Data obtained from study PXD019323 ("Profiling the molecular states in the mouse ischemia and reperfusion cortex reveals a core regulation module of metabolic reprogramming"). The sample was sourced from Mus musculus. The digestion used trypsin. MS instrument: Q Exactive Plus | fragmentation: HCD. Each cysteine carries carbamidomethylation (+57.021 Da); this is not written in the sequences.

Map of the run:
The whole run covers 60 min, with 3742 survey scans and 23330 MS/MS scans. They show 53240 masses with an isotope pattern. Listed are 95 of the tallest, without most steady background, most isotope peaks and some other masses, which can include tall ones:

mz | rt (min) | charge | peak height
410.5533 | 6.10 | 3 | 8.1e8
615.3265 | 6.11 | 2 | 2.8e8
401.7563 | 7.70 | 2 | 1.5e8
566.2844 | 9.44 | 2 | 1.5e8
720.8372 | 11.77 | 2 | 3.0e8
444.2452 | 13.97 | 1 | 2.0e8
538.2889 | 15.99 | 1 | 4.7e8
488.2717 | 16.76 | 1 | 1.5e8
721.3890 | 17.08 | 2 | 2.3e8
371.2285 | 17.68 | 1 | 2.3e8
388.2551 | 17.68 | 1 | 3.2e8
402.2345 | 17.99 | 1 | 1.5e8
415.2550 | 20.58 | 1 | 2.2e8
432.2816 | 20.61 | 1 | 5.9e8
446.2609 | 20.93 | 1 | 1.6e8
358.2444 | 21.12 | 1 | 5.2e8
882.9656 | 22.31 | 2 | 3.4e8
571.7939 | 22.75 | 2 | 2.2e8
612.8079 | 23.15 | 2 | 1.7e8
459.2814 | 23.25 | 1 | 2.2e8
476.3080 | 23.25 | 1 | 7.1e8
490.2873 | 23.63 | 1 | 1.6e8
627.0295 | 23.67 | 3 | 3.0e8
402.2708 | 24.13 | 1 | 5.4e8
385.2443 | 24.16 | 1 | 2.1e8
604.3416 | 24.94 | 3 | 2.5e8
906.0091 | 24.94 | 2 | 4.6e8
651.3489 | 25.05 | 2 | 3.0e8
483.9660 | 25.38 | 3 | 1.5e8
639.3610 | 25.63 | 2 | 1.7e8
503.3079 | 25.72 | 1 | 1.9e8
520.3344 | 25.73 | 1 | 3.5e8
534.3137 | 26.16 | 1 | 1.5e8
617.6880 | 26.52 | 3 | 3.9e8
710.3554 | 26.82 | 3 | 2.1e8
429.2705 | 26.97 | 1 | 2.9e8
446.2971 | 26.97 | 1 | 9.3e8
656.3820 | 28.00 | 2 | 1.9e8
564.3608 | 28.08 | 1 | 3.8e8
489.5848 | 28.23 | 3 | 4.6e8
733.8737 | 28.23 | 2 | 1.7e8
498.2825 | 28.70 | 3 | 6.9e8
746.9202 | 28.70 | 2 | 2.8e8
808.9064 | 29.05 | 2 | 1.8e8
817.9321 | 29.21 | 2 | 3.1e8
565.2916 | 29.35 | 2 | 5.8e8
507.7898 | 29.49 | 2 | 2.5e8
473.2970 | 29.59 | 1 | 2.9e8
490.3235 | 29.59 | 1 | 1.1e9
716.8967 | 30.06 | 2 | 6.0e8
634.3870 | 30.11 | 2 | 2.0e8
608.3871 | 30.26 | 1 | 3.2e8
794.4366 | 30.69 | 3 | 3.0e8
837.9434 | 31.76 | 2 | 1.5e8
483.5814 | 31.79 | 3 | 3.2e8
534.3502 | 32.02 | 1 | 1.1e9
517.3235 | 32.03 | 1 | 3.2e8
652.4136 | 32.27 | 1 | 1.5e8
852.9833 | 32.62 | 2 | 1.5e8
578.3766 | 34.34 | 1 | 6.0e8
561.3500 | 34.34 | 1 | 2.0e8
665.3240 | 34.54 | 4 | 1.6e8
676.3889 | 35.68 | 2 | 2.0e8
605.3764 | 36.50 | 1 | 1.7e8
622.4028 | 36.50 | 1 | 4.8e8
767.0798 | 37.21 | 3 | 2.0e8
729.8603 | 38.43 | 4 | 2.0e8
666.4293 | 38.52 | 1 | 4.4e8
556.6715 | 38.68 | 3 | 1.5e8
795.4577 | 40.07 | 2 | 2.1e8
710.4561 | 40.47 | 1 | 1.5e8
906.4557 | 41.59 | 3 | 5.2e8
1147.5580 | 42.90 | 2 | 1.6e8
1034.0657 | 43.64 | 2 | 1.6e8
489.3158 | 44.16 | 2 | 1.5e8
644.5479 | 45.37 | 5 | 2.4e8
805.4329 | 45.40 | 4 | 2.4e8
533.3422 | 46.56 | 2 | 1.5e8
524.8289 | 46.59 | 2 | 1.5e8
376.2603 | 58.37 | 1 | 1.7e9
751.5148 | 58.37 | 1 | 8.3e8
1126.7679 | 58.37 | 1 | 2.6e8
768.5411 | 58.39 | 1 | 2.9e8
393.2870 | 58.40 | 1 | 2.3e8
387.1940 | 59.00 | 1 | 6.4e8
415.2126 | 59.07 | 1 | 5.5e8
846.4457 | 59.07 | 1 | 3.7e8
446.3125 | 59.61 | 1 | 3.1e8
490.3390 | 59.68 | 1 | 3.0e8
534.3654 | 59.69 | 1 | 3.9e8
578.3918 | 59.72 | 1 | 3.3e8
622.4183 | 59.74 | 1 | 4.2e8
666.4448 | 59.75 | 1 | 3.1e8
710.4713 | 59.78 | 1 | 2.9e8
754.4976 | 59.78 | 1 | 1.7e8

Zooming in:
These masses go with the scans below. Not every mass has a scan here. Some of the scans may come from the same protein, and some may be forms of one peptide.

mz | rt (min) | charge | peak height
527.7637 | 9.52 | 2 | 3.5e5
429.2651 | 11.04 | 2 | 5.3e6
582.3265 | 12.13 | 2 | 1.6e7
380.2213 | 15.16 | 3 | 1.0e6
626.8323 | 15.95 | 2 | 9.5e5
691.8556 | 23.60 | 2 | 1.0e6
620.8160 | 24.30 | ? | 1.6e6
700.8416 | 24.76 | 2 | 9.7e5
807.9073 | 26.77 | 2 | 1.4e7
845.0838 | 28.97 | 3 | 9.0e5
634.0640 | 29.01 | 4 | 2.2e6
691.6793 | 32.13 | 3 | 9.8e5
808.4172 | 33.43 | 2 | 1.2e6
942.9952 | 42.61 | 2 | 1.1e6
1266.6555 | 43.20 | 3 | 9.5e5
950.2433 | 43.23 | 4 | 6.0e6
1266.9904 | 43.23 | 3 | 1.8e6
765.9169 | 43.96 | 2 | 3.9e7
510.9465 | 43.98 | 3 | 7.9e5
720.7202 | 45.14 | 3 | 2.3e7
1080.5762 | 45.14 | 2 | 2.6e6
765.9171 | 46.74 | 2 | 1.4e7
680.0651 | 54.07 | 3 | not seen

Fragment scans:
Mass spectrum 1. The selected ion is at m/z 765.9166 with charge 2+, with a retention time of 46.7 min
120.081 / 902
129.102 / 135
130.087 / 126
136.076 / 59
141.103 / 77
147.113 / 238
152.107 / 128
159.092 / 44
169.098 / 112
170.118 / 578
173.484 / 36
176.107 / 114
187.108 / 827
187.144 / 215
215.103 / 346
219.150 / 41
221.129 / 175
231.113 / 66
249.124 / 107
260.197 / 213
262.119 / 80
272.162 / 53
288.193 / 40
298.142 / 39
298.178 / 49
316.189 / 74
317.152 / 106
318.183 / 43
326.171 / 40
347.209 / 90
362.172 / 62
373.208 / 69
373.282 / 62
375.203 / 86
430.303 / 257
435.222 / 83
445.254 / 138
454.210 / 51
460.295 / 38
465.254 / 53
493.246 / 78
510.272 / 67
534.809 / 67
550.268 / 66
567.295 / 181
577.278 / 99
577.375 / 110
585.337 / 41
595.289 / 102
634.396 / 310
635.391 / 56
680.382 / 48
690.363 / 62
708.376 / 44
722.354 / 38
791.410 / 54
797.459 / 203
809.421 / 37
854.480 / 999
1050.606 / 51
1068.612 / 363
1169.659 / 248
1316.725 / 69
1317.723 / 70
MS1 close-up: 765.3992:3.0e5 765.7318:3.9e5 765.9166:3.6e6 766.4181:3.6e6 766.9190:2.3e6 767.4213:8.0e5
ID: DVFTK[hydroxyisobutyryl]GYGFGLIK
Posterior probability: 0.90
Protein: Non-selective voltage-gated ion channel VDAC1 (Vdac1, Q60932)
Ions assigned: 147.113 = y1 +K; 260.197 = y2 +I; 373.282 = y3 +L; 430.303 = y4 +G; 577.375 = y5 +F; 634.396 = y6 +G; 797.459 = y7 +Y; 854.480 = y8 +G; 1068.612 = y9 +K[hydroxyisobutyryl]; 534.809 = y9++; 1169.659 = y10 +T; 585.337 = y10++; 1316.725 = y11 +F; 215.103 = b2 +DV; 362.172 = b3 +F; 129.102 = y1-H2O; 130.087 = y1-NH3; 187.108 = a2; 221.129 = FT-CO internal; 231.113 = FT-H2O internal; 249.124 = FT internal; 262.119 = GFG internal; 272.162 = K[hydroxyisobutyryl]G internal; 288.193 = TK[hydroxyisobutyryl]-CO internal; 298.178 = TK[hydroxyisobutyryl]-H2O internal; 316.189 = TK[hydroxyisobutyryl] internal; 318.183 = FGL internal; 373.208 = TK[hydroxyisobutyryl]G internal; 375.203 = GFGL internal; 435.222 = K[hydroxyisobutyryl]GY internal; 120.081 = imm(F); 136.076 = imm(Y); 1317.723 = y11 13C

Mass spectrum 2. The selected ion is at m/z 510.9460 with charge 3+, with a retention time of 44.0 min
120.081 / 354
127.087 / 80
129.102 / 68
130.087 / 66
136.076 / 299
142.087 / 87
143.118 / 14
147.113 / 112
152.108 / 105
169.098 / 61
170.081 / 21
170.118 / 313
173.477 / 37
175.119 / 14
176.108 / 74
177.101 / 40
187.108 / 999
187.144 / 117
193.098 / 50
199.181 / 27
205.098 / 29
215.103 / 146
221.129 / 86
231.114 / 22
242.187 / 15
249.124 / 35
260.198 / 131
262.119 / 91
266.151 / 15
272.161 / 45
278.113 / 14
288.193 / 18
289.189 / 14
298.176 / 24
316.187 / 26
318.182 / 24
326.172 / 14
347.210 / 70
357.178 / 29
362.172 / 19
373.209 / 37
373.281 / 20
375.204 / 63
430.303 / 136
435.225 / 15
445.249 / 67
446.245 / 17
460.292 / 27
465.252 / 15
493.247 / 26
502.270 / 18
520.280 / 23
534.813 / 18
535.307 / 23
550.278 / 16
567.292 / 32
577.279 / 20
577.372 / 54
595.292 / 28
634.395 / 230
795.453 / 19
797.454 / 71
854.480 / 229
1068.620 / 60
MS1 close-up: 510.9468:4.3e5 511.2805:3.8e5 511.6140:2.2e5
Same neutral mass as scan 1, at another charge, but 3 min earlier. The peaks in common include that scan's y3, y4, y5, y6, y7, y8, y9 and y9++.
ID: DVFTK[hydroxyisobutyryl]GYGFGLIK
Posterior probability: 0.90
Protein: Non-selective voltage-gated ion channel VDAC1 (Vdac1, Q60932)
Ions assigned: 147.113 = y1 +K; 260.198 = y2 +I; 373.281 = y3 +L; 187.144 = y3++; 430.303 = y4 +G; 577.372 = y5 +F; 289.189 = y5++; 634.395 = y6 +G; 797.454 = y7 +Y; 854.480 = y8 +G; 1068.620 = y9 +K[hydroxyisobutyryl]; 534.813 = y9++; 215.103 = b2 +DV; 362.172 = b3 +F; 129.102 = y1-H2O; 130.087 = y1-NH3; 242.187 = y2-H2O; 187.108 = a2; 177.101 = GF-CO internal; 205.098 = GF internal; 221.129 = FT-CO internal; 231.114 = FT-H2O internal; 249.124 = FT internal; 262.119 = GFG internal; 272.161 = K[hydroxyisobutyryl]G internal; 278.113 = GYG internal; 288.193 = TK[hydroxyisobutyryl]-CO internal; 298.176 = TK[hydroxyisobutyryl]-H2O internal; 316.187 = TK[hydroxyisobutyryl] internal; 318.182 = FGL internal; 373.209 = TK[hydroxyisobutyryl]G internal; 375.204 = GFGL internal; 435.225 = K[hydroxyisobutyryl]GY internal; 520.280 = FTK[hydroxyisobutyryl]G internal; 120.081 = imm(F); 136.076 = imm(Y)

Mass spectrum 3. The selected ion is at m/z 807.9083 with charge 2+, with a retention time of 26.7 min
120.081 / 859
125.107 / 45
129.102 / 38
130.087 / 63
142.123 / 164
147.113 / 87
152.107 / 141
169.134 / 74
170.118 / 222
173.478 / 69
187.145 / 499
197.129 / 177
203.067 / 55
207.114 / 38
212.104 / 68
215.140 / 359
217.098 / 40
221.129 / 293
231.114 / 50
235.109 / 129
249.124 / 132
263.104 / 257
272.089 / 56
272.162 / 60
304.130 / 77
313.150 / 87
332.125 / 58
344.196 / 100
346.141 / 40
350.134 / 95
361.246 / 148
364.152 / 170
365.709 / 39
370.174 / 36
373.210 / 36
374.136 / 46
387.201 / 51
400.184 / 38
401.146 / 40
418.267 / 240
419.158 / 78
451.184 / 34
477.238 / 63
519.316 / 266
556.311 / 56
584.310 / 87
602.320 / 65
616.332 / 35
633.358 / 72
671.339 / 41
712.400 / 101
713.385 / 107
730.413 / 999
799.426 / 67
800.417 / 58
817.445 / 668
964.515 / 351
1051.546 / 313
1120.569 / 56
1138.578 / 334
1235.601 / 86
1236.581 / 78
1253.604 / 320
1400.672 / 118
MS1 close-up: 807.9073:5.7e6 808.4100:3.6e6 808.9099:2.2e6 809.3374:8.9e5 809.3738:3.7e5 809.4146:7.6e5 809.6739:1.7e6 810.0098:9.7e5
ID: LTFDSSFSPNTGK[hydroxyisobutyryl]K
Posterior probability: 0.90
Protein: Non-selective voltage-gated ion channel VDAC1 (Vdac1, Q60932)
Ions assigned: 147.113 = y1 +K; 361.246 = y2 +K[hydroxyisobutyryl]; 418.267 = y3 +G; 519.316 = y4 +T; 633.358 = y5 +N; 730.413 = y6 +P; 817.445 = y7 +S; 964.515 = y8 +F; 1051.546 = y9 +S; 1138.578 = y10 +S; 1253.604 = y11 +D; 1400.672 = y12 +F; 215.140 = b2 +LT; 477.238 = b4 +FD; 129.102 = y1-H2O; 130.087 = y1-NH3; 616.332 = y5-NH3; 712.400 = y6-H2O; 713.385 = y6-NH3; 800.417 = y7-NH3; 1120.569 = y10-H2O; 1235.601 = y11-H2O; 1236.581 = y11-NH3; 197.129 = b2-H2O; 344.196 = b3-H2O; 187.145 = a2; 203.067 = DS internal; 207.114 = SF-CO internal; 212.104 = PN internal; 217.098 = SF-H2O internal; 221.129 = TF-CO internal; 231.114 = TF-H2O internal; 235.109 = SF internal; 249.124 = TF internal; 263.104 = FD internal; 272.162 = GK[hydroxyisobutyryl] internal; 313.150 = PNT internal; 332.125 = FDS-H2O internal; 346.141 = TFD-H2O internal; 350.134 = FDS internal; 364.152 = TFD internal; 370.174 = PNTG internal; 373.210 = TGK[hydroxyisobutyryl] internal; 400.184 = SPNT internal; 451.184 = TFDS internal; 584.310 = PNTGK[hydroxyisobutyryl] internal; 120.081 = imm(F)

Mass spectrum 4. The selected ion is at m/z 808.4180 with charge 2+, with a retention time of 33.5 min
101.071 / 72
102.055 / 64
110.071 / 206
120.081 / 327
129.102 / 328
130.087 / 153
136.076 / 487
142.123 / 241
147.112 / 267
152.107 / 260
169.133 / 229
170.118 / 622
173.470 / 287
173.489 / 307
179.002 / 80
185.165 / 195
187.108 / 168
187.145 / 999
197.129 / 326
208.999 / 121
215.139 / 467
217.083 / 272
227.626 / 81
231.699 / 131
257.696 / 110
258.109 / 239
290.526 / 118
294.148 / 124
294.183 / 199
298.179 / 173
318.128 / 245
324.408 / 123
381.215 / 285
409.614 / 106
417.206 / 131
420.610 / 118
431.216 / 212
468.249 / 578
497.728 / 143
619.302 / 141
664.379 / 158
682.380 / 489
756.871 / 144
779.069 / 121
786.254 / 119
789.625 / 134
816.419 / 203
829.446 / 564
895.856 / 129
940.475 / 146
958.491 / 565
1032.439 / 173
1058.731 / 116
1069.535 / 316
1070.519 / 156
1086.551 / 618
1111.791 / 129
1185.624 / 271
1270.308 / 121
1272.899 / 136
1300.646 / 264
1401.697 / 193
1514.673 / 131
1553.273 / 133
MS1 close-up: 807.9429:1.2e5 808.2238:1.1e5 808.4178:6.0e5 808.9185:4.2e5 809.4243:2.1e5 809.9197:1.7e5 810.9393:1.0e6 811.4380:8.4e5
ID: LTTDVQEFK[hydroxyisobutyryl]SSFK
Posterior probability: 0.90
Protein: Mitochondrial potassium channel ATP-binding subunit (Abcb8, Q9CXJ4)
Ions assigned: 147.112 = y1 +K; 294.183 = y2 +F; 381.215 = y3 +S; 468.249 = y4 +S; 682.380 = y5 +K[hydroxyisobutyryl]; 829.446 = y6 +F; 958.491 = y7 +E; 1086.551 = y8 +Q; 1185.624 = y9 +V; 1300.646 = y10 +D; 1401.697 = y11 +T; 215.139 = b2 +LT; 431.216 = b4 +TD; 129.102 = y1-H2O; 130.087 = y1-NH3; 940.475 = y7-H2O; 197.129 = b2-H2O; 298.179 = b3-H2O; 187.145 = a2; 217.083 = TD internal; 258.109 = QE internal; 318.128 = TTD internal; 101.071 = imm(Q); 102.055 = imm(E); 120.081 = imm(F)

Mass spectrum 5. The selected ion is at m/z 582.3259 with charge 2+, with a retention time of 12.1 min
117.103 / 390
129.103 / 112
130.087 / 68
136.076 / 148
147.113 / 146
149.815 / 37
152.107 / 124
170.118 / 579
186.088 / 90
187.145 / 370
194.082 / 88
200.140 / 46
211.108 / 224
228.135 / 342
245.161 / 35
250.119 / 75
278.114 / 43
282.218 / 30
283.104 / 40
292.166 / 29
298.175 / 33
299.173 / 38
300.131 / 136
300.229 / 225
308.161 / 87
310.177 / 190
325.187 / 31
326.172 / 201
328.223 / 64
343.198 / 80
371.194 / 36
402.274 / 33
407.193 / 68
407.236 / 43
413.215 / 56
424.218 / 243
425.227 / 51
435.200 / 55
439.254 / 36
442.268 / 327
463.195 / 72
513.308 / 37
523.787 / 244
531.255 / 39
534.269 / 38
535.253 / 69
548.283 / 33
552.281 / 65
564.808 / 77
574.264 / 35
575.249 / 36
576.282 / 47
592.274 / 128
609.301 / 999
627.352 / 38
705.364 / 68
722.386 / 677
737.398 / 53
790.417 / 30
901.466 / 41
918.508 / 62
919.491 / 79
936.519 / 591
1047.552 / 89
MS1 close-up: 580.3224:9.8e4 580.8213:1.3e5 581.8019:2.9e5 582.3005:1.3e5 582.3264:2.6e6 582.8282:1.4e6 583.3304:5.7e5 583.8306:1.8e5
ID: VQK[hydroxyisobutyryl]IGQNYK
Posterior probability: 0.90
Protein: Synapsin-1 (Syn1, O88935)
Ions assigned: 147.113 = y1 +K; 310.177 = y2 +Y; 424.218 = y3 +N; 552.281 = y4 +Q; 609.301 = y5 +G; 722.386 = y6 +I; 936.519 = y7 +K[hydroxyisobutyryl]; 228.135 = b2 +VQ; 442.268 = b3 +K[hydroxyisobutyryl]; 129.103 = y1-H2O; 130.087 = y1-NH3; 292.166 = y2-H2O; 407.193 = y3-NH3; 534.269 = y4-H2O; 535.253 = y4-NH3; 592.274 = y5-NH3; 705.364 = y6-NH3; 919.491 = y7-NH3; 1047.552 = y8-NH3; 211.108 = b2-NH3; 298.175 = b5-NH3++; 200.140 = a2; 186.088 = GQ internal; 250.119 = NY-CO internal; 278.114 = NY internal; 299.173 = IGQ internal; 300.131 = GQN internal; 300.229 = K[hydroxyisobutyryl]I-CO internal; 328.223 = K[hydroxyisobutyryl]I internal; 343.198 = QK[hydroxyisobutyryl] internal; 413.215 = IGQN internal; 463.195 = GQNY internal; 513.308 = QK[hydroxyisobutyryl]IG internal; 136.076 = imm(Y)

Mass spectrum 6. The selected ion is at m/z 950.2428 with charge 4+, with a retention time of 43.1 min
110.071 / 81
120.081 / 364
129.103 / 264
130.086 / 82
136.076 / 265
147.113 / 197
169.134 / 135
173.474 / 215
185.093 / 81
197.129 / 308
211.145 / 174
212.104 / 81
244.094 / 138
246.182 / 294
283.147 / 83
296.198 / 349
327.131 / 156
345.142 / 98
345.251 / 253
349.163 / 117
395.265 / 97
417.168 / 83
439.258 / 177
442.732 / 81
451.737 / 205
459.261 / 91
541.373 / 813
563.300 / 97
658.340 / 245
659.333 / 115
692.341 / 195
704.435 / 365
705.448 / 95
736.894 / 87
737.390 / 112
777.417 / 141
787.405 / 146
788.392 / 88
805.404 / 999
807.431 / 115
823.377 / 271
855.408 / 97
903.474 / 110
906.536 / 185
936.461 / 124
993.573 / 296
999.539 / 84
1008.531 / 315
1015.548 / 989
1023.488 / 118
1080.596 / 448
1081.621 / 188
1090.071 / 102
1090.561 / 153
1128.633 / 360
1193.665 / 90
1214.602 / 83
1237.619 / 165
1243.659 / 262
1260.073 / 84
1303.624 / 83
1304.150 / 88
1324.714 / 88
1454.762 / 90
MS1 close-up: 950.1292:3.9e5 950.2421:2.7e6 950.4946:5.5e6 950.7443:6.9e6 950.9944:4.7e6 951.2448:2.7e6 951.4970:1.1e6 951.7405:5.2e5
ID: KLGTEEFPLIDQTFYPNHK[hydroxyisobutyryl]EMLSSTTYPVVVK
Posterior probability: 0.85
Other possibilities: other - 0.15
Protein: Synapsin-1 (Syn1, O88935)
Ions assigned: 147.113 = y1 +K; 246.182 = y2 +V; 345.251 = y3 +V; 541.373 = y5 +PV; 704.435 = y6 +Y; 906.536 = y8 +TT; 993.573 = y9 +S; 1080.596 = y10 +S; 1324.714 = y12 +ML; 1008.531 = y17++; 1090.071 = y18++ +Y; 1090.561 = y27+++; 658.340 = b6; 805.404 = b7 +F; 451.737 = b8++ +P; 1015.548 = b9 +L; 1128.633 = b10 +I; 1243.659 = b11 +D; 736.894 = b13++ +QT; 1237.619 = b20++; 129.103 = y1-H2O; 130.086 = y1-NH3; 787.405 = b7-H2O; 788.392 = b7-NH3; 442.732 = b8-H2O++; 1454.762 = b13-H2O; 777.417 = a7; 169.134 = PV-CO internal; 197.129 = PV internal; 211.145 = PL internal; 212.104 = PN internal; 244.094 = DQ internal; 296.198 = PVV internal; 327.131 = DQT-H2O internal; 345.142 = DQT internal; 349.163 = PNH internal; 395.265 = PVVV internal; 439.258 = PLID internal; 459.261 = YPVV internal; 692.341 = PNHK[hydroxyisobutyryl]E internal; 823.377 = PNHK[hydroxyisobutyryl]EM internal; 110.071 = imm(H); 120.081 = imm(F); 136.076 = imm(Y); 737.390 = b13++ 13C

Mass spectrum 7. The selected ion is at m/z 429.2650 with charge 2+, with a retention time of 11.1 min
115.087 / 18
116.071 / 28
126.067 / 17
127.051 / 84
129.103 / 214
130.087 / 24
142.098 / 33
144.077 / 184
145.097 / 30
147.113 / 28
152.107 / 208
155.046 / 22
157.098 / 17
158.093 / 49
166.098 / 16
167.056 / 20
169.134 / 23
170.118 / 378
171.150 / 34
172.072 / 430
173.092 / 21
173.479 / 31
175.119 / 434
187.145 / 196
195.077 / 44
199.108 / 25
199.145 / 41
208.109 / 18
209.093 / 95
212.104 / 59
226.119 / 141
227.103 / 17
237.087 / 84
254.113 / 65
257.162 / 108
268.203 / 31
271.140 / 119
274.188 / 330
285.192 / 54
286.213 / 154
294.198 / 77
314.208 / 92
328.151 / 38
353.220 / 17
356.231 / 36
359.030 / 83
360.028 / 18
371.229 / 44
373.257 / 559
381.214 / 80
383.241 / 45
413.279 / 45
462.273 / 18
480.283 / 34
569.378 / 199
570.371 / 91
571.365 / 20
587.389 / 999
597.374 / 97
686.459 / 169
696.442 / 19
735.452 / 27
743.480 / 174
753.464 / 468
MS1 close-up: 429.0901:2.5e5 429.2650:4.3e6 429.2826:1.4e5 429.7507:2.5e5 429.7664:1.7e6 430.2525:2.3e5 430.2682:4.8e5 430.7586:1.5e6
ID: NGVK[hydroxyisobutyryl]VVR
Posterior probability: 0.90
Protein: Synapsin-1 (Syn1, O88935)
Ions assigned: 175.119 = y1 +R; 274.188 = y2 +V; 373.257 = y3 +V; 587.389 = y4 +K[hydroxyisobutyryl]; 294.198 = y4++; 686.459 = y5 +V; 743.480 = y6 +G; 172.072 = b2 +NG; 271.140 = b3 +V; 158.093 = y1-NH3; 257.162 = y2-NH3; 356.231 = y3-NH3; 569.378 = y4-H2O; 155.046 = b2-NH3; 254.113 = b3-NH3; 144.077 = a2; 129.103 = GV-CO internal; 157.098 = GV internal; 171.150 = VV-CO internal; 199.145 = VV internal; 286.213 = VK[hydroxyisobutyryl]-CO internal; 314.208 = VK[hydroxyisobutyryl] internal; 371.229 = GVK[hydroxyisobutyryl] internal; 413.279 = VK[hydroxyisobutyryl]V internal

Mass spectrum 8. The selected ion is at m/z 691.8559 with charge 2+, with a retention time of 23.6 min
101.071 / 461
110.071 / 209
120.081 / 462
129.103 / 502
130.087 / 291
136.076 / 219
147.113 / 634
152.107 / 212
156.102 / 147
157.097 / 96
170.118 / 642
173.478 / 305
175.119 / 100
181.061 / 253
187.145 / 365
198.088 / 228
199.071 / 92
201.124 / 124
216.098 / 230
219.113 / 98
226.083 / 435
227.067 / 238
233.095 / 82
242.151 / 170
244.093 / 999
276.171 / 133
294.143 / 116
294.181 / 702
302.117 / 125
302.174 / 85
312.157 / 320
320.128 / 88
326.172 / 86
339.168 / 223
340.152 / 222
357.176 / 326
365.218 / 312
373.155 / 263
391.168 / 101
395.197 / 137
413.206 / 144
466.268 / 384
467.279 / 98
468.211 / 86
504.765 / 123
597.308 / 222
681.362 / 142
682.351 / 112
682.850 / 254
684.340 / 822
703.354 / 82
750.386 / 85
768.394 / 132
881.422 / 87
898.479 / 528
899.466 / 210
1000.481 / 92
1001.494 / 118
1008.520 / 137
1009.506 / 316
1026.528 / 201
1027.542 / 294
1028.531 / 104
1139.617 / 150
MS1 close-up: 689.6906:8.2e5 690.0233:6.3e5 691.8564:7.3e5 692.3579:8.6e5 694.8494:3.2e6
ID: QDIQK[hydroxyisobutyryl]SMTAFK
Posterior probability: 0.90
Protein: Rho guanine nucleotide exchange factor 7 (Arhgef7, Q9ES28)
Ions assigned: 147.113 = y1 +K; 294.181 = y2 +F; 365.218 = y3 +A; 466.268 = y4 +T; 597.308 = y5 +M; 684.340 = y6 +S; 898.479 = y7 +K[hydroxyisobutyryl]; 1026.528 = y8 +Q; 1139.617 = y9 +I; 244.093 = b2 +QD; 357.176 = b3 +I; 129.103 = y1-H2O; 130.087 = y1-NH3; 276.171 = y2-H2O; 1008.520 = y8-H2O; 1009.506 = y8-NH3; 504.765 = y8-H2O++; 226.083 = b2-H2O; 227.067 = b2-NH3; 339.168 = b3-H2O; 340.152 = b3-NH3; 468.211 = b4-NH3; 681.362 = b5-H2O; 768.394 = b6-H2O; 1000.481 = b8-H2O; 101.071 = a1; 216.098 = a2; 682.850 = precursor-H2O++; 219.113 = AF internal; 233.095 = MT internal; 242.151 = IQ internal; 302.117 = SMT-H2O internal; 302.174 = K[hydroxyisobutyryl]S internal; 320.128 = SMT internal; 391.168 = SMTA internal; 120.081 = imm(F)

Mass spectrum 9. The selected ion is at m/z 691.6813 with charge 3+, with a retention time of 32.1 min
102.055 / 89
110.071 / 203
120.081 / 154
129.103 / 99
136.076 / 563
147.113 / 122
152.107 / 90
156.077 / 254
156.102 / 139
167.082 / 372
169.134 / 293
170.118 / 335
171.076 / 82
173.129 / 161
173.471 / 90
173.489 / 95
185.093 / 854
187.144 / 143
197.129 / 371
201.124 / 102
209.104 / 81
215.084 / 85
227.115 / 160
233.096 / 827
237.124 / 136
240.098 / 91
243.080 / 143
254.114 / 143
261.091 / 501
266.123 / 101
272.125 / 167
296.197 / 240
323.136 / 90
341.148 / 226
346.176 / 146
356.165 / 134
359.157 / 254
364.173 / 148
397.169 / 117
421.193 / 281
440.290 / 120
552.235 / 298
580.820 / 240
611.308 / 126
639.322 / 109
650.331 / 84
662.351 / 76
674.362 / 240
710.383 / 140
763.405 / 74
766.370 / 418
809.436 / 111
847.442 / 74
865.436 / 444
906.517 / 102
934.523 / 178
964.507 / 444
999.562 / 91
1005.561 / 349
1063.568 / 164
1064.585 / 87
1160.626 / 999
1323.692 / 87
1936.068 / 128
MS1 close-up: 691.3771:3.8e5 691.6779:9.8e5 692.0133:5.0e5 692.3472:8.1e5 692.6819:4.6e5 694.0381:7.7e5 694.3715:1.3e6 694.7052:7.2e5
ID: EMLSSTTYPVVVK[hydroxyisobutyryl]MGHAH
Posterior probability: 0.90
Protein: Synapsin-1 (Syn1, O88935)
Ions assigned: 156.077 = y1 +H; 227.115 = y2 +A; 364.173 = y3 +H; 421.193 = y4 +G; 552.235 = y5 +M; 766.370 = y6 +K[hydroxyisobutyryl]; 865.436 = y7 +V; 964.507 = y8 +V; 1063.568 = y9 +V; 1160.626 = y10 +P; 580.820 = y10++; 1323.692 = y11 +Y; 662.351 = y11++; 763.405 = y13++ +TT; 261.091 = b2 +EM; 209.104 = y2-H2O; 243.080 = b2-H2O; 356.165 = b3-H2O; 102.055 = a1; 233.096 = a2; 346.176 = a3; 169.134 = PV-CO internal; 173.129 = LS-CO internal; 197.129 = PV internal; 201.124 = LS internal; 266.123 = GHA internal; 296.197 = PVV internal; 397.169 = MGHA internal; 110.071 = imm(H); 136.076 = imm(Y)

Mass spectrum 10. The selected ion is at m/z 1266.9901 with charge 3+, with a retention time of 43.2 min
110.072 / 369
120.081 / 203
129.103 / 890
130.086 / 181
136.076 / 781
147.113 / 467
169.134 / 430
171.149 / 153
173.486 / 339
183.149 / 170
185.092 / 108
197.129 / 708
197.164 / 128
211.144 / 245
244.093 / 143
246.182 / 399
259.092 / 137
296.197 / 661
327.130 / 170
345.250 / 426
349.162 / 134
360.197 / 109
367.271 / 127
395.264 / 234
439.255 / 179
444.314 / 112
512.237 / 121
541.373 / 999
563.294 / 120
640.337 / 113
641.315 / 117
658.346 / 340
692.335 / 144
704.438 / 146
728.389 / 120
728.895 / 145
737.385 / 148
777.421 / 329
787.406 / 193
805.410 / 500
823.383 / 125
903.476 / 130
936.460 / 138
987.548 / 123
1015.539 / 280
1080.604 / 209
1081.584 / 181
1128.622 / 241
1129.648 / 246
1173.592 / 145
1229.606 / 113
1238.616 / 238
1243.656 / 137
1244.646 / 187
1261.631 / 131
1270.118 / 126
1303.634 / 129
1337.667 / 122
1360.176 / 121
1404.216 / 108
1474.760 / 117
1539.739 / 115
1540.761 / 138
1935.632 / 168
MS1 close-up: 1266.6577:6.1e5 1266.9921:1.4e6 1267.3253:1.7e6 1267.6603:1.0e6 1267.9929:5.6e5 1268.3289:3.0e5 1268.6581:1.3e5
ID: KLGTEEFPLIDQTFYPN[Deamidated]HK[hydroxyisobutyryl]EMLSSTTYPVVVK
Posterior probability: 0.25
Other possibilities: KLGTEEFPLIDQ[Deamidated]TFYPNHK[hydroxyisobutyryl]EMLSSTTYPVVVK - 0.10; other - 0.65
Protein: Synapsin-1 (Syn1, O88935), if the peptide is right
Ions assigned for the first candidate: 147.113 = y1 +K; 246.182 = y2 +V; 345.250 = y3 +V; 444.314 = y4 +V; 541.373 = y5 +P; 704.438 = y6 +Y; 1080.604 = y10; 658.346 = b6; 805.410 = b7 +F; 1015.539 = b9 +PL; 1128.622 = b10 +I; 1243.656 = b11 +D; 1173.592 = b19++; 1303.634 = b21++ +EM; 1360.176 = b22++ +L; 129.103 = y1-H2O; 130.086 = y1-NH3; 1270.118 = y21-NH3++; 640.337 = b6-H2O; 641.315 = b6-NH3; 787.406 = b7-H2O; 1229.606 = b20-NH3++; 1539.739 = b26-NH3++; 777.421 = a7; 169.134 = PV-CO internal; 183.149 = PL-CO internal; 197.129 = PV internal; 211.144 = PL internal; 244.093 = DQ internal; 259.092 = EE internal; 296.197 = PVV internal; 395.264 = PVVV internal; 439.255 = PLID internal; 110.072 = imm(H); 120.081 = imm(F); 136.076 = imm(Y)

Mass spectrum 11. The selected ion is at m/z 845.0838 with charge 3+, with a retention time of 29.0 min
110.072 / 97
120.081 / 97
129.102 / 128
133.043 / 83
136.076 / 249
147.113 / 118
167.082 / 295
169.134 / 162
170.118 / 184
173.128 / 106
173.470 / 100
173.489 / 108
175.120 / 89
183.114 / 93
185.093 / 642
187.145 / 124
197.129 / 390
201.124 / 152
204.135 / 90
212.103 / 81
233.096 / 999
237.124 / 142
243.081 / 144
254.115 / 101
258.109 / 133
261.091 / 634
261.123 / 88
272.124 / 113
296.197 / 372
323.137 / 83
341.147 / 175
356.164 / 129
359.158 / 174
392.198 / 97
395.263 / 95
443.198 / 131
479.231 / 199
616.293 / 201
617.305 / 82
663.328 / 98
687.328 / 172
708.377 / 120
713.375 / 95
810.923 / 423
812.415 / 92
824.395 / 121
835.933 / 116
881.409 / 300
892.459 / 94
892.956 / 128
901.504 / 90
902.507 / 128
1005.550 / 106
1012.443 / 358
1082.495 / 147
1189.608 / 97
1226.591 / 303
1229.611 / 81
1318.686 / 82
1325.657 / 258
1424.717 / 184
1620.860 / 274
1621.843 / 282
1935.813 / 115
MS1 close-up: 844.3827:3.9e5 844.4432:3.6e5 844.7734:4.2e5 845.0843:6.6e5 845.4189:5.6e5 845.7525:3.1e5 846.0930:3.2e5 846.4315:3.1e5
Relative to scan 9, the neutral mass is about 460.21 Da heavier. The peaks in common include that scan's b2. Shifted by that mass: that scan's y1 to 616.293 (y6 here), y2 to 687.328 (y7 here), y3 to 824.395 (y8 here), y4 to 881.409 (y9 here), y5 to 1012.443 (y10 here).
ID: EMLSSTTYPVVVK[hydroxyisobutyryl]MGHAHSGMGK
Posterior probability: 0.90
Protein: Synapsin-1 (Syn1, O88935)
Ions assigned: 147.113 = y1 +K; 204.135 = y2 +G; 392.198 = y4 +GM; 479.231 = y5 +S; 616.293 = y6 +H; 687.328 = y7 +A; 824.395 = y8 +H; 881.409 = y9 +G; 1012.443 = y10 +M; 1226.591 = y11 +K[hydroxyisobutyryl]; 1325.657 = y12 +V; 663.328 = y12++; 1424.717 = y13 +V; 1620.860 = y15 +PV; 810.923 = y15++; 892.459 = y16++ +Y; 261.091 = b2 +EM; 129.102 = y1-H2O; 243.081 = b2-H2O; 356.164 = b3-H2O; 443.198 = b4-H2O; 233.096 = a2; 169.134 = PV-CO internal; 173.128 = LS-CO internal; 183.114 = LS-H2O internal; 197.129 = PV internal; 201.124 = LS internal; 261.123 = YP internal; 296.197 = PVV internal; 110.072 = imm(H); 136.076 = imm(Y); 892.956 = y16++ 13C

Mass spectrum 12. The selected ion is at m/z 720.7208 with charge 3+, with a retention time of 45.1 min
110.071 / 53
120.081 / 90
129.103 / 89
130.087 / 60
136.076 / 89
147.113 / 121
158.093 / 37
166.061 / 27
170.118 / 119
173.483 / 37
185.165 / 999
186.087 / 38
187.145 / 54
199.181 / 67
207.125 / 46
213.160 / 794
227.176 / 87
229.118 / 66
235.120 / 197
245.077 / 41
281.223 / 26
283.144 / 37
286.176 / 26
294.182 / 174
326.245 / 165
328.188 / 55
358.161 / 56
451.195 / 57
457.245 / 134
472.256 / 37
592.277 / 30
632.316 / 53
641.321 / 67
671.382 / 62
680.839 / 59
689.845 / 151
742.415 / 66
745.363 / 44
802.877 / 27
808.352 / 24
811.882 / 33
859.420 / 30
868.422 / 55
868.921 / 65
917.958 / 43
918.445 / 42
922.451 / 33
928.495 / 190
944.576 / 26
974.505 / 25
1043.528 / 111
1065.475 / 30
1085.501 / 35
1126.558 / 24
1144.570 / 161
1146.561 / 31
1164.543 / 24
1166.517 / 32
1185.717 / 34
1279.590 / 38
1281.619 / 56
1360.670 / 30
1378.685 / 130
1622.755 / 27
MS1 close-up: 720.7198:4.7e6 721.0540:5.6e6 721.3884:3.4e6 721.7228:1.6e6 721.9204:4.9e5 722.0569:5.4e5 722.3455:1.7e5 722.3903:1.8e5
ID: VLLVIDEPHTDWAK[hydroxyisobutyryl]YFK
Posterior probability: 0.90
Protein: Synapsin-1 (Syn1, O88935)
Ions assigned: 147.113 = y1 +K; 294.182 = y2 +F; 457.245 = y3 +Y; 671.382 = y4 +K[hydroxyisobutyryl]; 742.415 = y5 +A; 928.495 = y6 +W; 1043.528 = y7 +D; 1144.570 = y8 +T; 1281.619 = y9 +H; 641.321 = y9++; 1378.685 = y10 +P; 689.845 = y10++; 1622.755 = y12 +DE; 811.882 = y12++; 868.422 = y13++ +I; 917.958 = y14++ +V; 974.505 = y15++ +L; 213.160 = b2 +VL; 326.245 = b3 +L; 129.103 = y1-H2O; 130.087 = y1-NH3; 1126.558 = y8-H2O; 632.316 = y9-H2O++; 1360.670 = y10-H2O; 680.839 = y10-H2O++; 745.363 = y11-H2O++; 802.877 = y12-H2O++; 859.420 = y13-H2O++; 185.165 = a2; 199.181 = LL-CO internal; 207.125 = PH-CO internal; 227.176 = LL internal; 229.118 = ID internal; 235.120 = PH internal; 245.077 = DE internal; 286.176 = AK[hydroxyisobutyryl] internal; 328.188 = VID internal; 358.161 = IDE internal; 451.195 = PHTD internal; 472.256 = WAK[hydroxyisobutyryl] internal; 110.071 = imm(H); 120.081 = imm(F); 136.076 = imm(Y); 868.921 = y13++ 13C

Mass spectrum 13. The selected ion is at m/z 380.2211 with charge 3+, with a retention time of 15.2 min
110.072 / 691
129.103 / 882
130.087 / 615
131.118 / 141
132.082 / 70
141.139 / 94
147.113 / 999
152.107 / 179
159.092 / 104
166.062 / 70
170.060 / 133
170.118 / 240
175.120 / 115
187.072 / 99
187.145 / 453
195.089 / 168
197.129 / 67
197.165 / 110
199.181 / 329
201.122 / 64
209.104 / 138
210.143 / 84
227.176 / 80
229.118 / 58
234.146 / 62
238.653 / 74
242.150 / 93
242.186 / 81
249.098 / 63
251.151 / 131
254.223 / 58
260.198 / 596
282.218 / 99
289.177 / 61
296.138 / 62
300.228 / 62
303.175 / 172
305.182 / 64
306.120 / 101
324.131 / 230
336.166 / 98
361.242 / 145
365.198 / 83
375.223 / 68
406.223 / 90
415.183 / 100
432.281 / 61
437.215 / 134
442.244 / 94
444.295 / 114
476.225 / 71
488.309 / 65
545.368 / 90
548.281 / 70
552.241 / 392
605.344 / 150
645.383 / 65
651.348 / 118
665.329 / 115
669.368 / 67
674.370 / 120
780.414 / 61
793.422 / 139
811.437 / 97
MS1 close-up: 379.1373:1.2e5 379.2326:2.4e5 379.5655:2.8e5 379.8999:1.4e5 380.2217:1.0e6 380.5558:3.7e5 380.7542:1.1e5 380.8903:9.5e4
ID: K[hydroxyisobutyryl]IHGEIDIK
Posterior probability: 0.90
Protein: Synapsin-1 (Syn1, O88935)
Ions assigned: 147.113 = y1 +K; 260.198 = y2 +I; 375.223 = y3 +D; 488.309 = y4 +I; 674.370 = y6 +GE; 811.437 = y7 +H; 406.223 = y7++; 651.348 = b5; 129.103 = y1-H2O; 130.087 = y1-NH3; 242.186 = y2-H2O; 793.422 = y7-H2O; 187.145 = a1; 300.228 = a2; 306.120 = HGE-H2O internal; 324.131 = HGE internal; 415.183 = GEID internal; 437.215 = IHGE internal; 110.072 = imm(H)

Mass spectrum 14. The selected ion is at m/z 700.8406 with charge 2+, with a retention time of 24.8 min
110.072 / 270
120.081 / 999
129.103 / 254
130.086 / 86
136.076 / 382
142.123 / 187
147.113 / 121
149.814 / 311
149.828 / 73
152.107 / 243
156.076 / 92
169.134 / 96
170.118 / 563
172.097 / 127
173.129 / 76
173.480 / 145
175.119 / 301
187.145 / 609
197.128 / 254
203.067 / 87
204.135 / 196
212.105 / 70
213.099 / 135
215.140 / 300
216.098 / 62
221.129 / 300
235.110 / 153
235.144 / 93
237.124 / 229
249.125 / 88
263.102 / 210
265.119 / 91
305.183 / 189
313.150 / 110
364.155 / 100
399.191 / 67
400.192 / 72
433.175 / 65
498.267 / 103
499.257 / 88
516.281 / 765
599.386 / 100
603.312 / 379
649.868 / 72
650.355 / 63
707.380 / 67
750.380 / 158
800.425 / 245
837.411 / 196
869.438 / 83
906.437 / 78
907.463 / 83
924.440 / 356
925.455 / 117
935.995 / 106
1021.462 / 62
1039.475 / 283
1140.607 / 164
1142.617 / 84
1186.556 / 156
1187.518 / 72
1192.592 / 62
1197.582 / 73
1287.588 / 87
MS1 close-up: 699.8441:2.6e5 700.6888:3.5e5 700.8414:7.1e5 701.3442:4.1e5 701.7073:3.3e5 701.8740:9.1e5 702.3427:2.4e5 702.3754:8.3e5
Against scan 3, the neutral mass is about 214.14 Da lighter. The peaks in common include scan 3's b2 and y1. Shifted by that mass: that scan's y3 to 204.135 (y2 here), y4 to 305.183 (y3 here), y6 to 516.281 (y5 here), y7 to 603.312 (y6 here), y8 to 750.380 (y7 here).
ID: LTFDSSFSPNTGK
Posterior probability: 0.99
Protein: Non-selective voltage-gated ion channel VDAC1 (Vdac1, Q60932)
Ions assigned: 147.113 = y1 +K; 204.135 = y2 +G; 305.183 = y3 +T; 516.281 = y5 +PN; 603.312 = y6 +S; 750.380 = y7 +F; 837.411 = y8 +S; 924.440 = y9 +S; 1039.475 = y10 +D; 1186.556 = y11 +F; 1287.588 = y12 +T; 215.140 = b2 +LT; 129.103 = y1-H2O; 130.086 = y1-NH3; 498.267 = y5-H2O; 499.257 = y5-NH3; 906.437 = y9-H2O; 1021.462 = y10-H2O; 197.128 = b2-H2O; 187.145 = a2; 203.067 = DS internal; 212.105 = PN internal; 216.098 = NT internal; 221.129 = TF-CO internal; 235.110 = SF internal; 249.125 = TF internal; 263.102 = FD internal; 313.150 = PNT internal; 120.081 = imm(F)

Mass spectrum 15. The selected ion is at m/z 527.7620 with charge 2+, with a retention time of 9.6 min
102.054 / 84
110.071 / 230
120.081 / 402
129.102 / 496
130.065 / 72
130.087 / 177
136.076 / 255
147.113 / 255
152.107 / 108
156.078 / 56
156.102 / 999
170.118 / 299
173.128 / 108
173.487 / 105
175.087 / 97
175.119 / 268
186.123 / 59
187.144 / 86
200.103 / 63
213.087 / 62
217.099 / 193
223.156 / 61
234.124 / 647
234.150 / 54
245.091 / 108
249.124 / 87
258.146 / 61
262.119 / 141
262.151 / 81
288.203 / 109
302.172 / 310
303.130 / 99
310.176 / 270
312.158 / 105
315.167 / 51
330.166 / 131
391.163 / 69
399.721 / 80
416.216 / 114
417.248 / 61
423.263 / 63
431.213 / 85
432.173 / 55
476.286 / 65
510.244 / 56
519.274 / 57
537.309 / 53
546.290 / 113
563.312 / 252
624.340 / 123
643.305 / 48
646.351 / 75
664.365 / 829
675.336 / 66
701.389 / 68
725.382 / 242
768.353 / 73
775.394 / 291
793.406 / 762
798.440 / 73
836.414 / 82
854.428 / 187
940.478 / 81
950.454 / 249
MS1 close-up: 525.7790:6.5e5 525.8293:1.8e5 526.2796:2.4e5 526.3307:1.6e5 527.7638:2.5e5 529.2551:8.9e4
ID: NFETSK[hydroxyisobutyryl]SR
Posterior probability: 0.90
Protein: Non-selective voltage-gated ion channel VDAC1 (Vdac1, Q60932)
Ions assigned: 175.119 = y1 +R; 262.151 = y2 +S; 476.286 = y3 +K[hydroxyisobutyryl]; 563.312 = y4 +S; 664.365 = y5 +T; 793.406 = y6 +E; 940.478 = y7 +F; 262.119 = b2 +NF; 391.163 = b3 +E; 546.290 = y4-NH3; 646.351 = y5-H2O; 775.394 = y6-H2O; 245.091 = b2-NH3; 234.124 = a2; 102.054 = imm(E); 120.081 = imm(F)

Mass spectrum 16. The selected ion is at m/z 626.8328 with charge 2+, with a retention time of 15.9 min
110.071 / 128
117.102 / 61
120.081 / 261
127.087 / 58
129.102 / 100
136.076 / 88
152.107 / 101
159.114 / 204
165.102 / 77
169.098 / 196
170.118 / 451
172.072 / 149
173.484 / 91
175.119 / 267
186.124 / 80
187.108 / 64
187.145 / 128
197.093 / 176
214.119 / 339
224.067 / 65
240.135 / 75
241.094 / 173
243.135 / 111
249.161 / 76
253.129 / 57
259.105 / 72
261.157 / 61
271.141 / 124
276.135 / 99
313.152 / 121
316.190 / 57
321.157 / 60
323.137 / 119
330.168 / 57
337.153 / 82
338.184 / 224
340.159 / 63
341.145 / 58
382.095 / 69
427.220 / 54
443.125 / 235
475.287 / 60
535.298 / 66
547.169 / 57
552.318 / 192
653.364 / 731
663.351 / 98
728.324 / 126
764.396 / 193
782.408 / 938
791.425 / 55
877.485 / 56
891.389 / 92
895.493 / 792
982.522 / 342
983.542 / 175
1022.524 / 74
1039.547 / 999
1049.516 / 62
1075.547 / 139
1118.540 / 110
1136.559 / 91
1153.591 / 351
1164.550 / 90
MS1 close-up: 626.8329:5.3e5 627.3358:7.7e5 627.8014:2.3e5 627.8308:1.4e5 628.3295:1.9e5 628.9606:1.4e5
ID: VNGSLETK[hydroxyisobutyryl]YR
Posterior probability: 0.90
Protein: Non-selective voltage-gated ion channel VDAC1 (Vdac1, Q60932)
Ions assigned: 175.119 = y1 +R; 338.184 = y2 +Y; 552.318 = y3 +K[hydroxyisobutyryl]; 653.364 = y4 +T; 782.408 = y5 +E; 895.493 = y6 +L; 982.522 = y7 +S; 1039.547 = y8 +G; 1153.591 = y9 +N; 214.119 = b2 +VN; 271.141 = b3 +G; 321.157 = y2-NH3; 764.396 = y5-H2O; 877.485 = y6-H2O; 1022.524 = y8-NH3; 1136.559 = y9-NH3; 197.093 = b2-NH3; 253.129 = b3-H2O; 340.159 = b4-H2O; 341.145 = b4-NH3; 186.124 = a2; 172.072 = NG internal; 241.094 = NGS-H2O internal; 243.135 = LE internal; 259.105 = NGS internal; 316.190 = TK[hydroxyisobutyryl] internal; 330.168 = SLE internal; 136.076 = imm(Y)

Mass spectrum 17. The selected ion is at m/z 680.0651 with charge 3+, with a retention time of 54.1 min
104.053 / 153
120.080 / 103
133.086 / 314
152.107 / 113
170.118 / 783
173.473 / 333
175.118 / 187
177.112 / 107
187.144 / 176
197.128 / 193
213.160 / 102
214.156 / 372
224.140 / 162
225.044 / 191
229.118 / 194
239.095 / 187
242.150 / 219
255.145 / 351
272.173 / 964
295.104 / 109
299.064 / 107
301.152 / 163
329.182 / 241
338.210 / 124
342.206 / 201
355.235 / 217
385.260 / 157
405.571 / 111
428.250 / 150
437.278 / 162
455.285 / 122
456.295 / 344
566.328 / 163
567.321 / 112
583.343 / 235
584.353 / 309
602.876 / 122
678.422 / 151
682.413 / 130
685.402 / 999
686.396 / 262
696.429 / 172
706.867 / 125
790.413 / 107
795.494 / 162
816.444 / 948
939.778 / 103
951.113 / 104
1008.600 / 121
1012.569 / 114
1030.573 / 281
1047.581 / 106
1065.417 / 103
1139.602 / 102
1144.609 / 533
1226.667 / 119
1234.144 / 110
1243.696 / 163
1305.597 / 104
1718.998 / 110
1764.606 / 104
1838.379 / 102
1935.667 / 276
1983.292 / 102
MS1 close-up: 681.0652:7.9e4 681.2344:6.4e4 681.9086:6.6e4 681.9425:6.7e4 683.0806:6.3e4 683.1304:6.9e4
ID: QLIVELVVNK[hydroxyisobutyryl]MTQALPR
Posterior probability: 0.90
Protein: Synapsin-1 (Syn1, O88935)
Ions assigned: 175.118 = y1 +R; 272.173 = y2 +P; 385.260 = y3 +L; 456.295 = y4 +A; 584.353 = y5 +Q; 685.402 = y6 +T; 816.444 = y7 +M; 1030.573 = y8 +K[hydroxyisobutyryl]; 1144.609 = y9 +N; 1243.696 = y10 +V; 242.150 = b2 +QL; 355.235 = b3 +I; 583.343 = b5 +VE; 696.429 = b6 +L; 795.494 = b7 +V; 1008.600 = b9 +VN; 255.145 = y2-NH3; 567.321 = y5-NH3; 1012.569 = y8-H2O; 1226.667 = y10-NH3; 224.140 = b2-H2O; 338.210 = b3-NH3; 437.278 = b4-NH3; 566.328 = b5-NH3; 678.422 = b6-H2O; 602.876 = b10-H2O++; 214.156 = a2; 213.160 = IV internal; 229.118 = VE internal; 301.152 = TQA internal; 329.182 = NK[hydroxyisobutyryl] internal; 342.206 = IVE internal; 428.250 = VNK[hydroxyisobutyryl] internal; 455.285 = LIVE internal; 104.053 = imm(M)

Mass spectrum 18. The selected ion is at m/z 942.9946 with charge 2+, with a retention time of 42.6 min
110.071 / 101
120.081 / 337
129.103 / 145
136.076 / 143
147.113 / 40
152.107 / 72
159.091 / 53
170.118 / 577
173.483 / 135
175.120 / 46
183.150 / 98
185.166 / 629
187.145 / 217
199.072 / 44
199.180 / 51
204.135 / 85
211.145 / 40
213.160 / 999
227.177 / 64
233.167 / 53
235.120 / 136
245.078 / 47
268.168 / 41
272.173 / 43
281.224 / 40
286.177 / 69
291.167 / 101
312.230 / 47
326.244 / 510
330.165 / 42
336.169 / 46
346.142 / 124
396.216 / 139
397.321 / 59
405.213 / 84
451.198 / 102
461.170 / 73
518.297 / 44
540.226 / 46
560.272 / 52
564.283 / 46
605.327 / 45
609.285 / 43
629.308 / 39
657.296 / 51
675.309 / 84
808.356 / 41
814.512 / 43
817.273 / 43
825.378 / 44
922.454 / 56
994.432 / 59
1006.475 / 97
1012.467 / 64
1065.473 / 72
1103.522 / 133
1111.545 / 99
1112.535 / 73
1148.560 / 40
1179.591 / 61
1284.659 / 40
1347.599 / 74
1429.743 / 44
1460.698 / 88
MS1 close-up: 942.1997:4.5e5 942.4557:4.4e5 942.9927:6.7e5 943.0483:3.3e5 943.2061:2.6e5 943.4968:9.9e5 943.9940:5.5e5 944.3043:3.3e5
Relative to scan 12, this peptide measures about 275.17 Da lighter. Recurring here: scan 12's b2 and b3. Shifted by that mass: scan 12's y4 to 396.216 (y2 here), y9 to 1006.475 (y7 here), y10 to 1103.522 (y8 here), y12 to 1347.599 (y10 here).
ID: VLLVIDEPHTDWAK[hydroxyisobutyryl]Y
Posterior probability: 0.90
Protein: Synapsin-1 (Syn1, O88935)
Ions assigned: 396.216 = y2 +K[hydroxyisobutyryl]Y; 1006.475 = y7; 1103.522 = y8 +P; 1347.599 = y10 +DE; 1460.698 = y11 +I; 213.160 = b2 +VL; 326.244 = b3 +L; 185.166 = a2; 199.180 = LL-CO internal; 227.177 = LL internal; 235.120 = PH internal; 245.078 = DE internal; 286.177 = AK[hydroxyisobutyryl] internal; 336.169 = PHT internal; 451.198 = PHTD internal; 540.226 = HTDW internal; 110.071 = imm(H); 136.076 = imm(Y); 159.091 = imm(W)

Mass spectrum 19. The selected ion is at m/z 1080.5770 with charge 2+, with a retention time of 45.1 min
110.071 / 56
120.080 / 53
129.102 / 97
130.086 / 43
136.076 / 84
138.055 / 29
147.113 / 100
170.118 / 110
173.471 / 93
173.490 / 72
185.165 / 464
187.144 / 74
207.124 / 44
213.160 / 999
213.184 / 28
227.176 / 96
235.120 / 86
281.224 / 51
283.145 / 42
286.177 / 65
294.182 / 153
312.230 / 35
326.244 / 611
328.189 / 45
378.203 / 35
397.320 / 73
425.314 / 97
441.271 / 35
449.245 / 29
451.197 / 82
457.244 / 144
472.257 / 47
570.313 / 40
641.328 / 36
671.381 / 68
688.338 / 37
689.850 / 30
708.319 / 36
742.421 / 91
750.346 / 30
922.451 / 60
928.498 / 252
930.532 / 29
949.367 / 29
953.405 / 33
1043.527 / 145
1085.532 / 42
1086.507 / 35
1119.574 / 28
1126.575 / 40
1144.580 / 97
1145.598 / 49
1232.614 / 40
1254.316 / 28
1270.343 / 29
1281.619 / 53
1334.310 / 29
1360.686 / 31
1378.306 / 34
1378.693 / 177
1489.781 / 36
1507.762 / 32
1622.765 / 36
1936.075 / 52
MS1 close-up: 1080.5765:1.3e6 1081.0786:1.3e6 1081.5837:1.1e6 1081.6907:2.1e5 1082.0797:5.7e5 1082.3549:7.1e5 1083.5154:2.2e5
The same neutral mass as scan 12, at another charge and at about the same time. Shared peaks include that scan's y6, y7, y8, y9, y9++, y10, y10++ and y12.
ID: VLLVIDEPHTDWAK[hydroxyisobutyryl]YFK
Posterior probability: 0.90
Protein: Synapsin-1 (Syn1, O88935)
Ions assigned: 147.113 = y1 +K; 294.182 = y2 +F; 457.244 = y3 +Y; 671.381 = y4 +K[hydroxyisobutyryl]; 742.421 = y5 +A; 928.498 = y6 +W; 1043.527 = y7 +D; 1144.580 = y8 +T; 1281.619 = y9 +H; 641.328 = y9++; 1378.693 = y10 +P; 689.850 = y10++; 1507.762 = y11 +E; 1622.765 = y12 +D; 213.160 = b2 +VL; 326.244 = b3 +L; 425.314 = b4 +V; 1489.781 = b13; 129.102 = y1-H2O; 130.086 = y1-NH3; 1126.575 = y8-H2O; 1360.686 = y10-H2O; 185.165 = a2; 397.320 = a4; 207.124 = PH-CO internal; 227.176 = LL internal; 235.120 = PH internal; 286.177 = AK[hydroxyisobutyryl] internal; 328.189 = VID internal; 378.203 = K[hydroxyisobutyryl]Y internal; 441.271 = LVID internal; 449.245 = AK[hydroxyisobutyryl]Y internal; 451.197 = PHTD internal; 472.257 = WAK[hydroxyisobutyryl] internal; 708.319 = PHTDWA internal; 110.071 = imm(H); 120.080 = imm(F); 136.076 = imm(Y)

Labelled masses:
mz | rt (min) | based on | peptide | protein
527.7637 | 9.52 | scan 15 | NFETSK[hydroxyisobutyryl]SR | Vdac1
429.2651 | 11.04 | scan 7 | NGVK[hydroxyisobutyryl]VVR | Syn1
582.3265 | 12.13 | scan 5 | VQK[hydroxyisobutyryl]IGQNYK | Syn1
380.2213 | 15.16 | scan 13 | K[hydroxyisobutyryl]IHGEIDIK | Syn1
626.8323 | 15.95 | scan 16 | VNGSLETK[hydroxyisobutyryl]YR | Vdac1
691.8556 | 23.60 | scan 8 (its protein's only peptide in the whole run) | QDIQK[hydroxyisobutyryl]SMTAFK | Arhgef7 (rests on one peptide)
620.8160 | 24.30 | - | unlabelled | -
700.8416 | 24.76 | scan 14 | LTFDSSFSPNTGK | Vdac1
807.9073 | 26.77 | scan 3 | LTFDSSFSPNTGK[hydroxyisobutyryl]K | Vdac1
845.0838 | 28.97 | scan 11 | EMLSSTTYPVVVK[hydroxyisobutyryl]MGHAHSGMGK | Syn1
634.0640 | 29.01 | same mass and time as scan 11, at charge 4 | EMLSSTTYPVVVK[hydroxyisobutyryl]MGHAHSGMGK | Syn1
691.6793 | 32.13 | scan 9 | EMLSSTTYPVVVK[hydroxyisobutyryl]MGHAH | Syn1
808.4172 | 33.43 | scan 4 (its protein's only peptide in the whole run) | LTTDVQEFK[hydroxyisobutyryl]SSFK | Abcb8 (rests on one peptide)
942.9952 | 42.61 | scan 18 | VLLVIDEPHTDWAK[hydroxyisobutyryl]Y | Syn1
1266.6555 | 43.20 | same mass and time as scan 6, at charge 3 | KLGTEEFPLIDQTFYPNHK[hydroxyisobutyryl]EMLSSTTYPVVVK | Syn1
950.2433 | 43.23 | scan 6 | KLGTEEFPLIDQTFYPNHK[hydroxyisobutyryl]EMLSSTTYPVVVK | Syn1
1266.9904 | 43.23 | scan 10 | KLGTEEFPLIDQTFYPN[Deamidated]HK[hydroxyisobutyryl]EMLSSTTYPVVVK (only a guess) | Syn1, if the peptide is right
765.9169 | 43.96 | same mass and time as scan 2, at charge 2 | DVFTK[hydroxyisobutyryl]GYGFGLIK | Vdac1
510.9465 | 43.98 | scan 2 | DVFTK[hydroxyisobutyryl]GYGFGLIK | Vdac1
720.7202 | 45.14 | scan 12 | VLLVIDEPHTDWAK[hydroxyisobutyryl]YFK | Syn1
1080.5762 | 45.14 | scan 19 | VLLVIDEPHTDWAK[hydroxyisobutyryl]YFK | Syn1
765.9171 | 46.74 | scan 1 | DVFTK[hydroxyisobutyryl]GYGFGLIK | Vdac1
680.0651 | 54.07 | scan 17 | QLIVELVVNK[hydroxyisobutyryl]MTQALPR | Syn1

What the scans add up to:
- Scans 1, 2, 3, 14, 15 and 16: 5 peptides of Non-selective voltage-gated ion channel VDAC1 (Vdac1, Q60932). These scans cover residues 29-41, 67-76, 110-123 and 169-176 of its 296 residues.
- Scans 5, 6, 7, 9, 11, 12, 13, 17, 18 and 19: 9 peptides of Synapsin-1 (Syn1, O88935). These scans cover residues 115-131, 134-142, 170-176, 238-279, 316-324 and 404-420 of its 706 residues. Scan 10 may belong here too.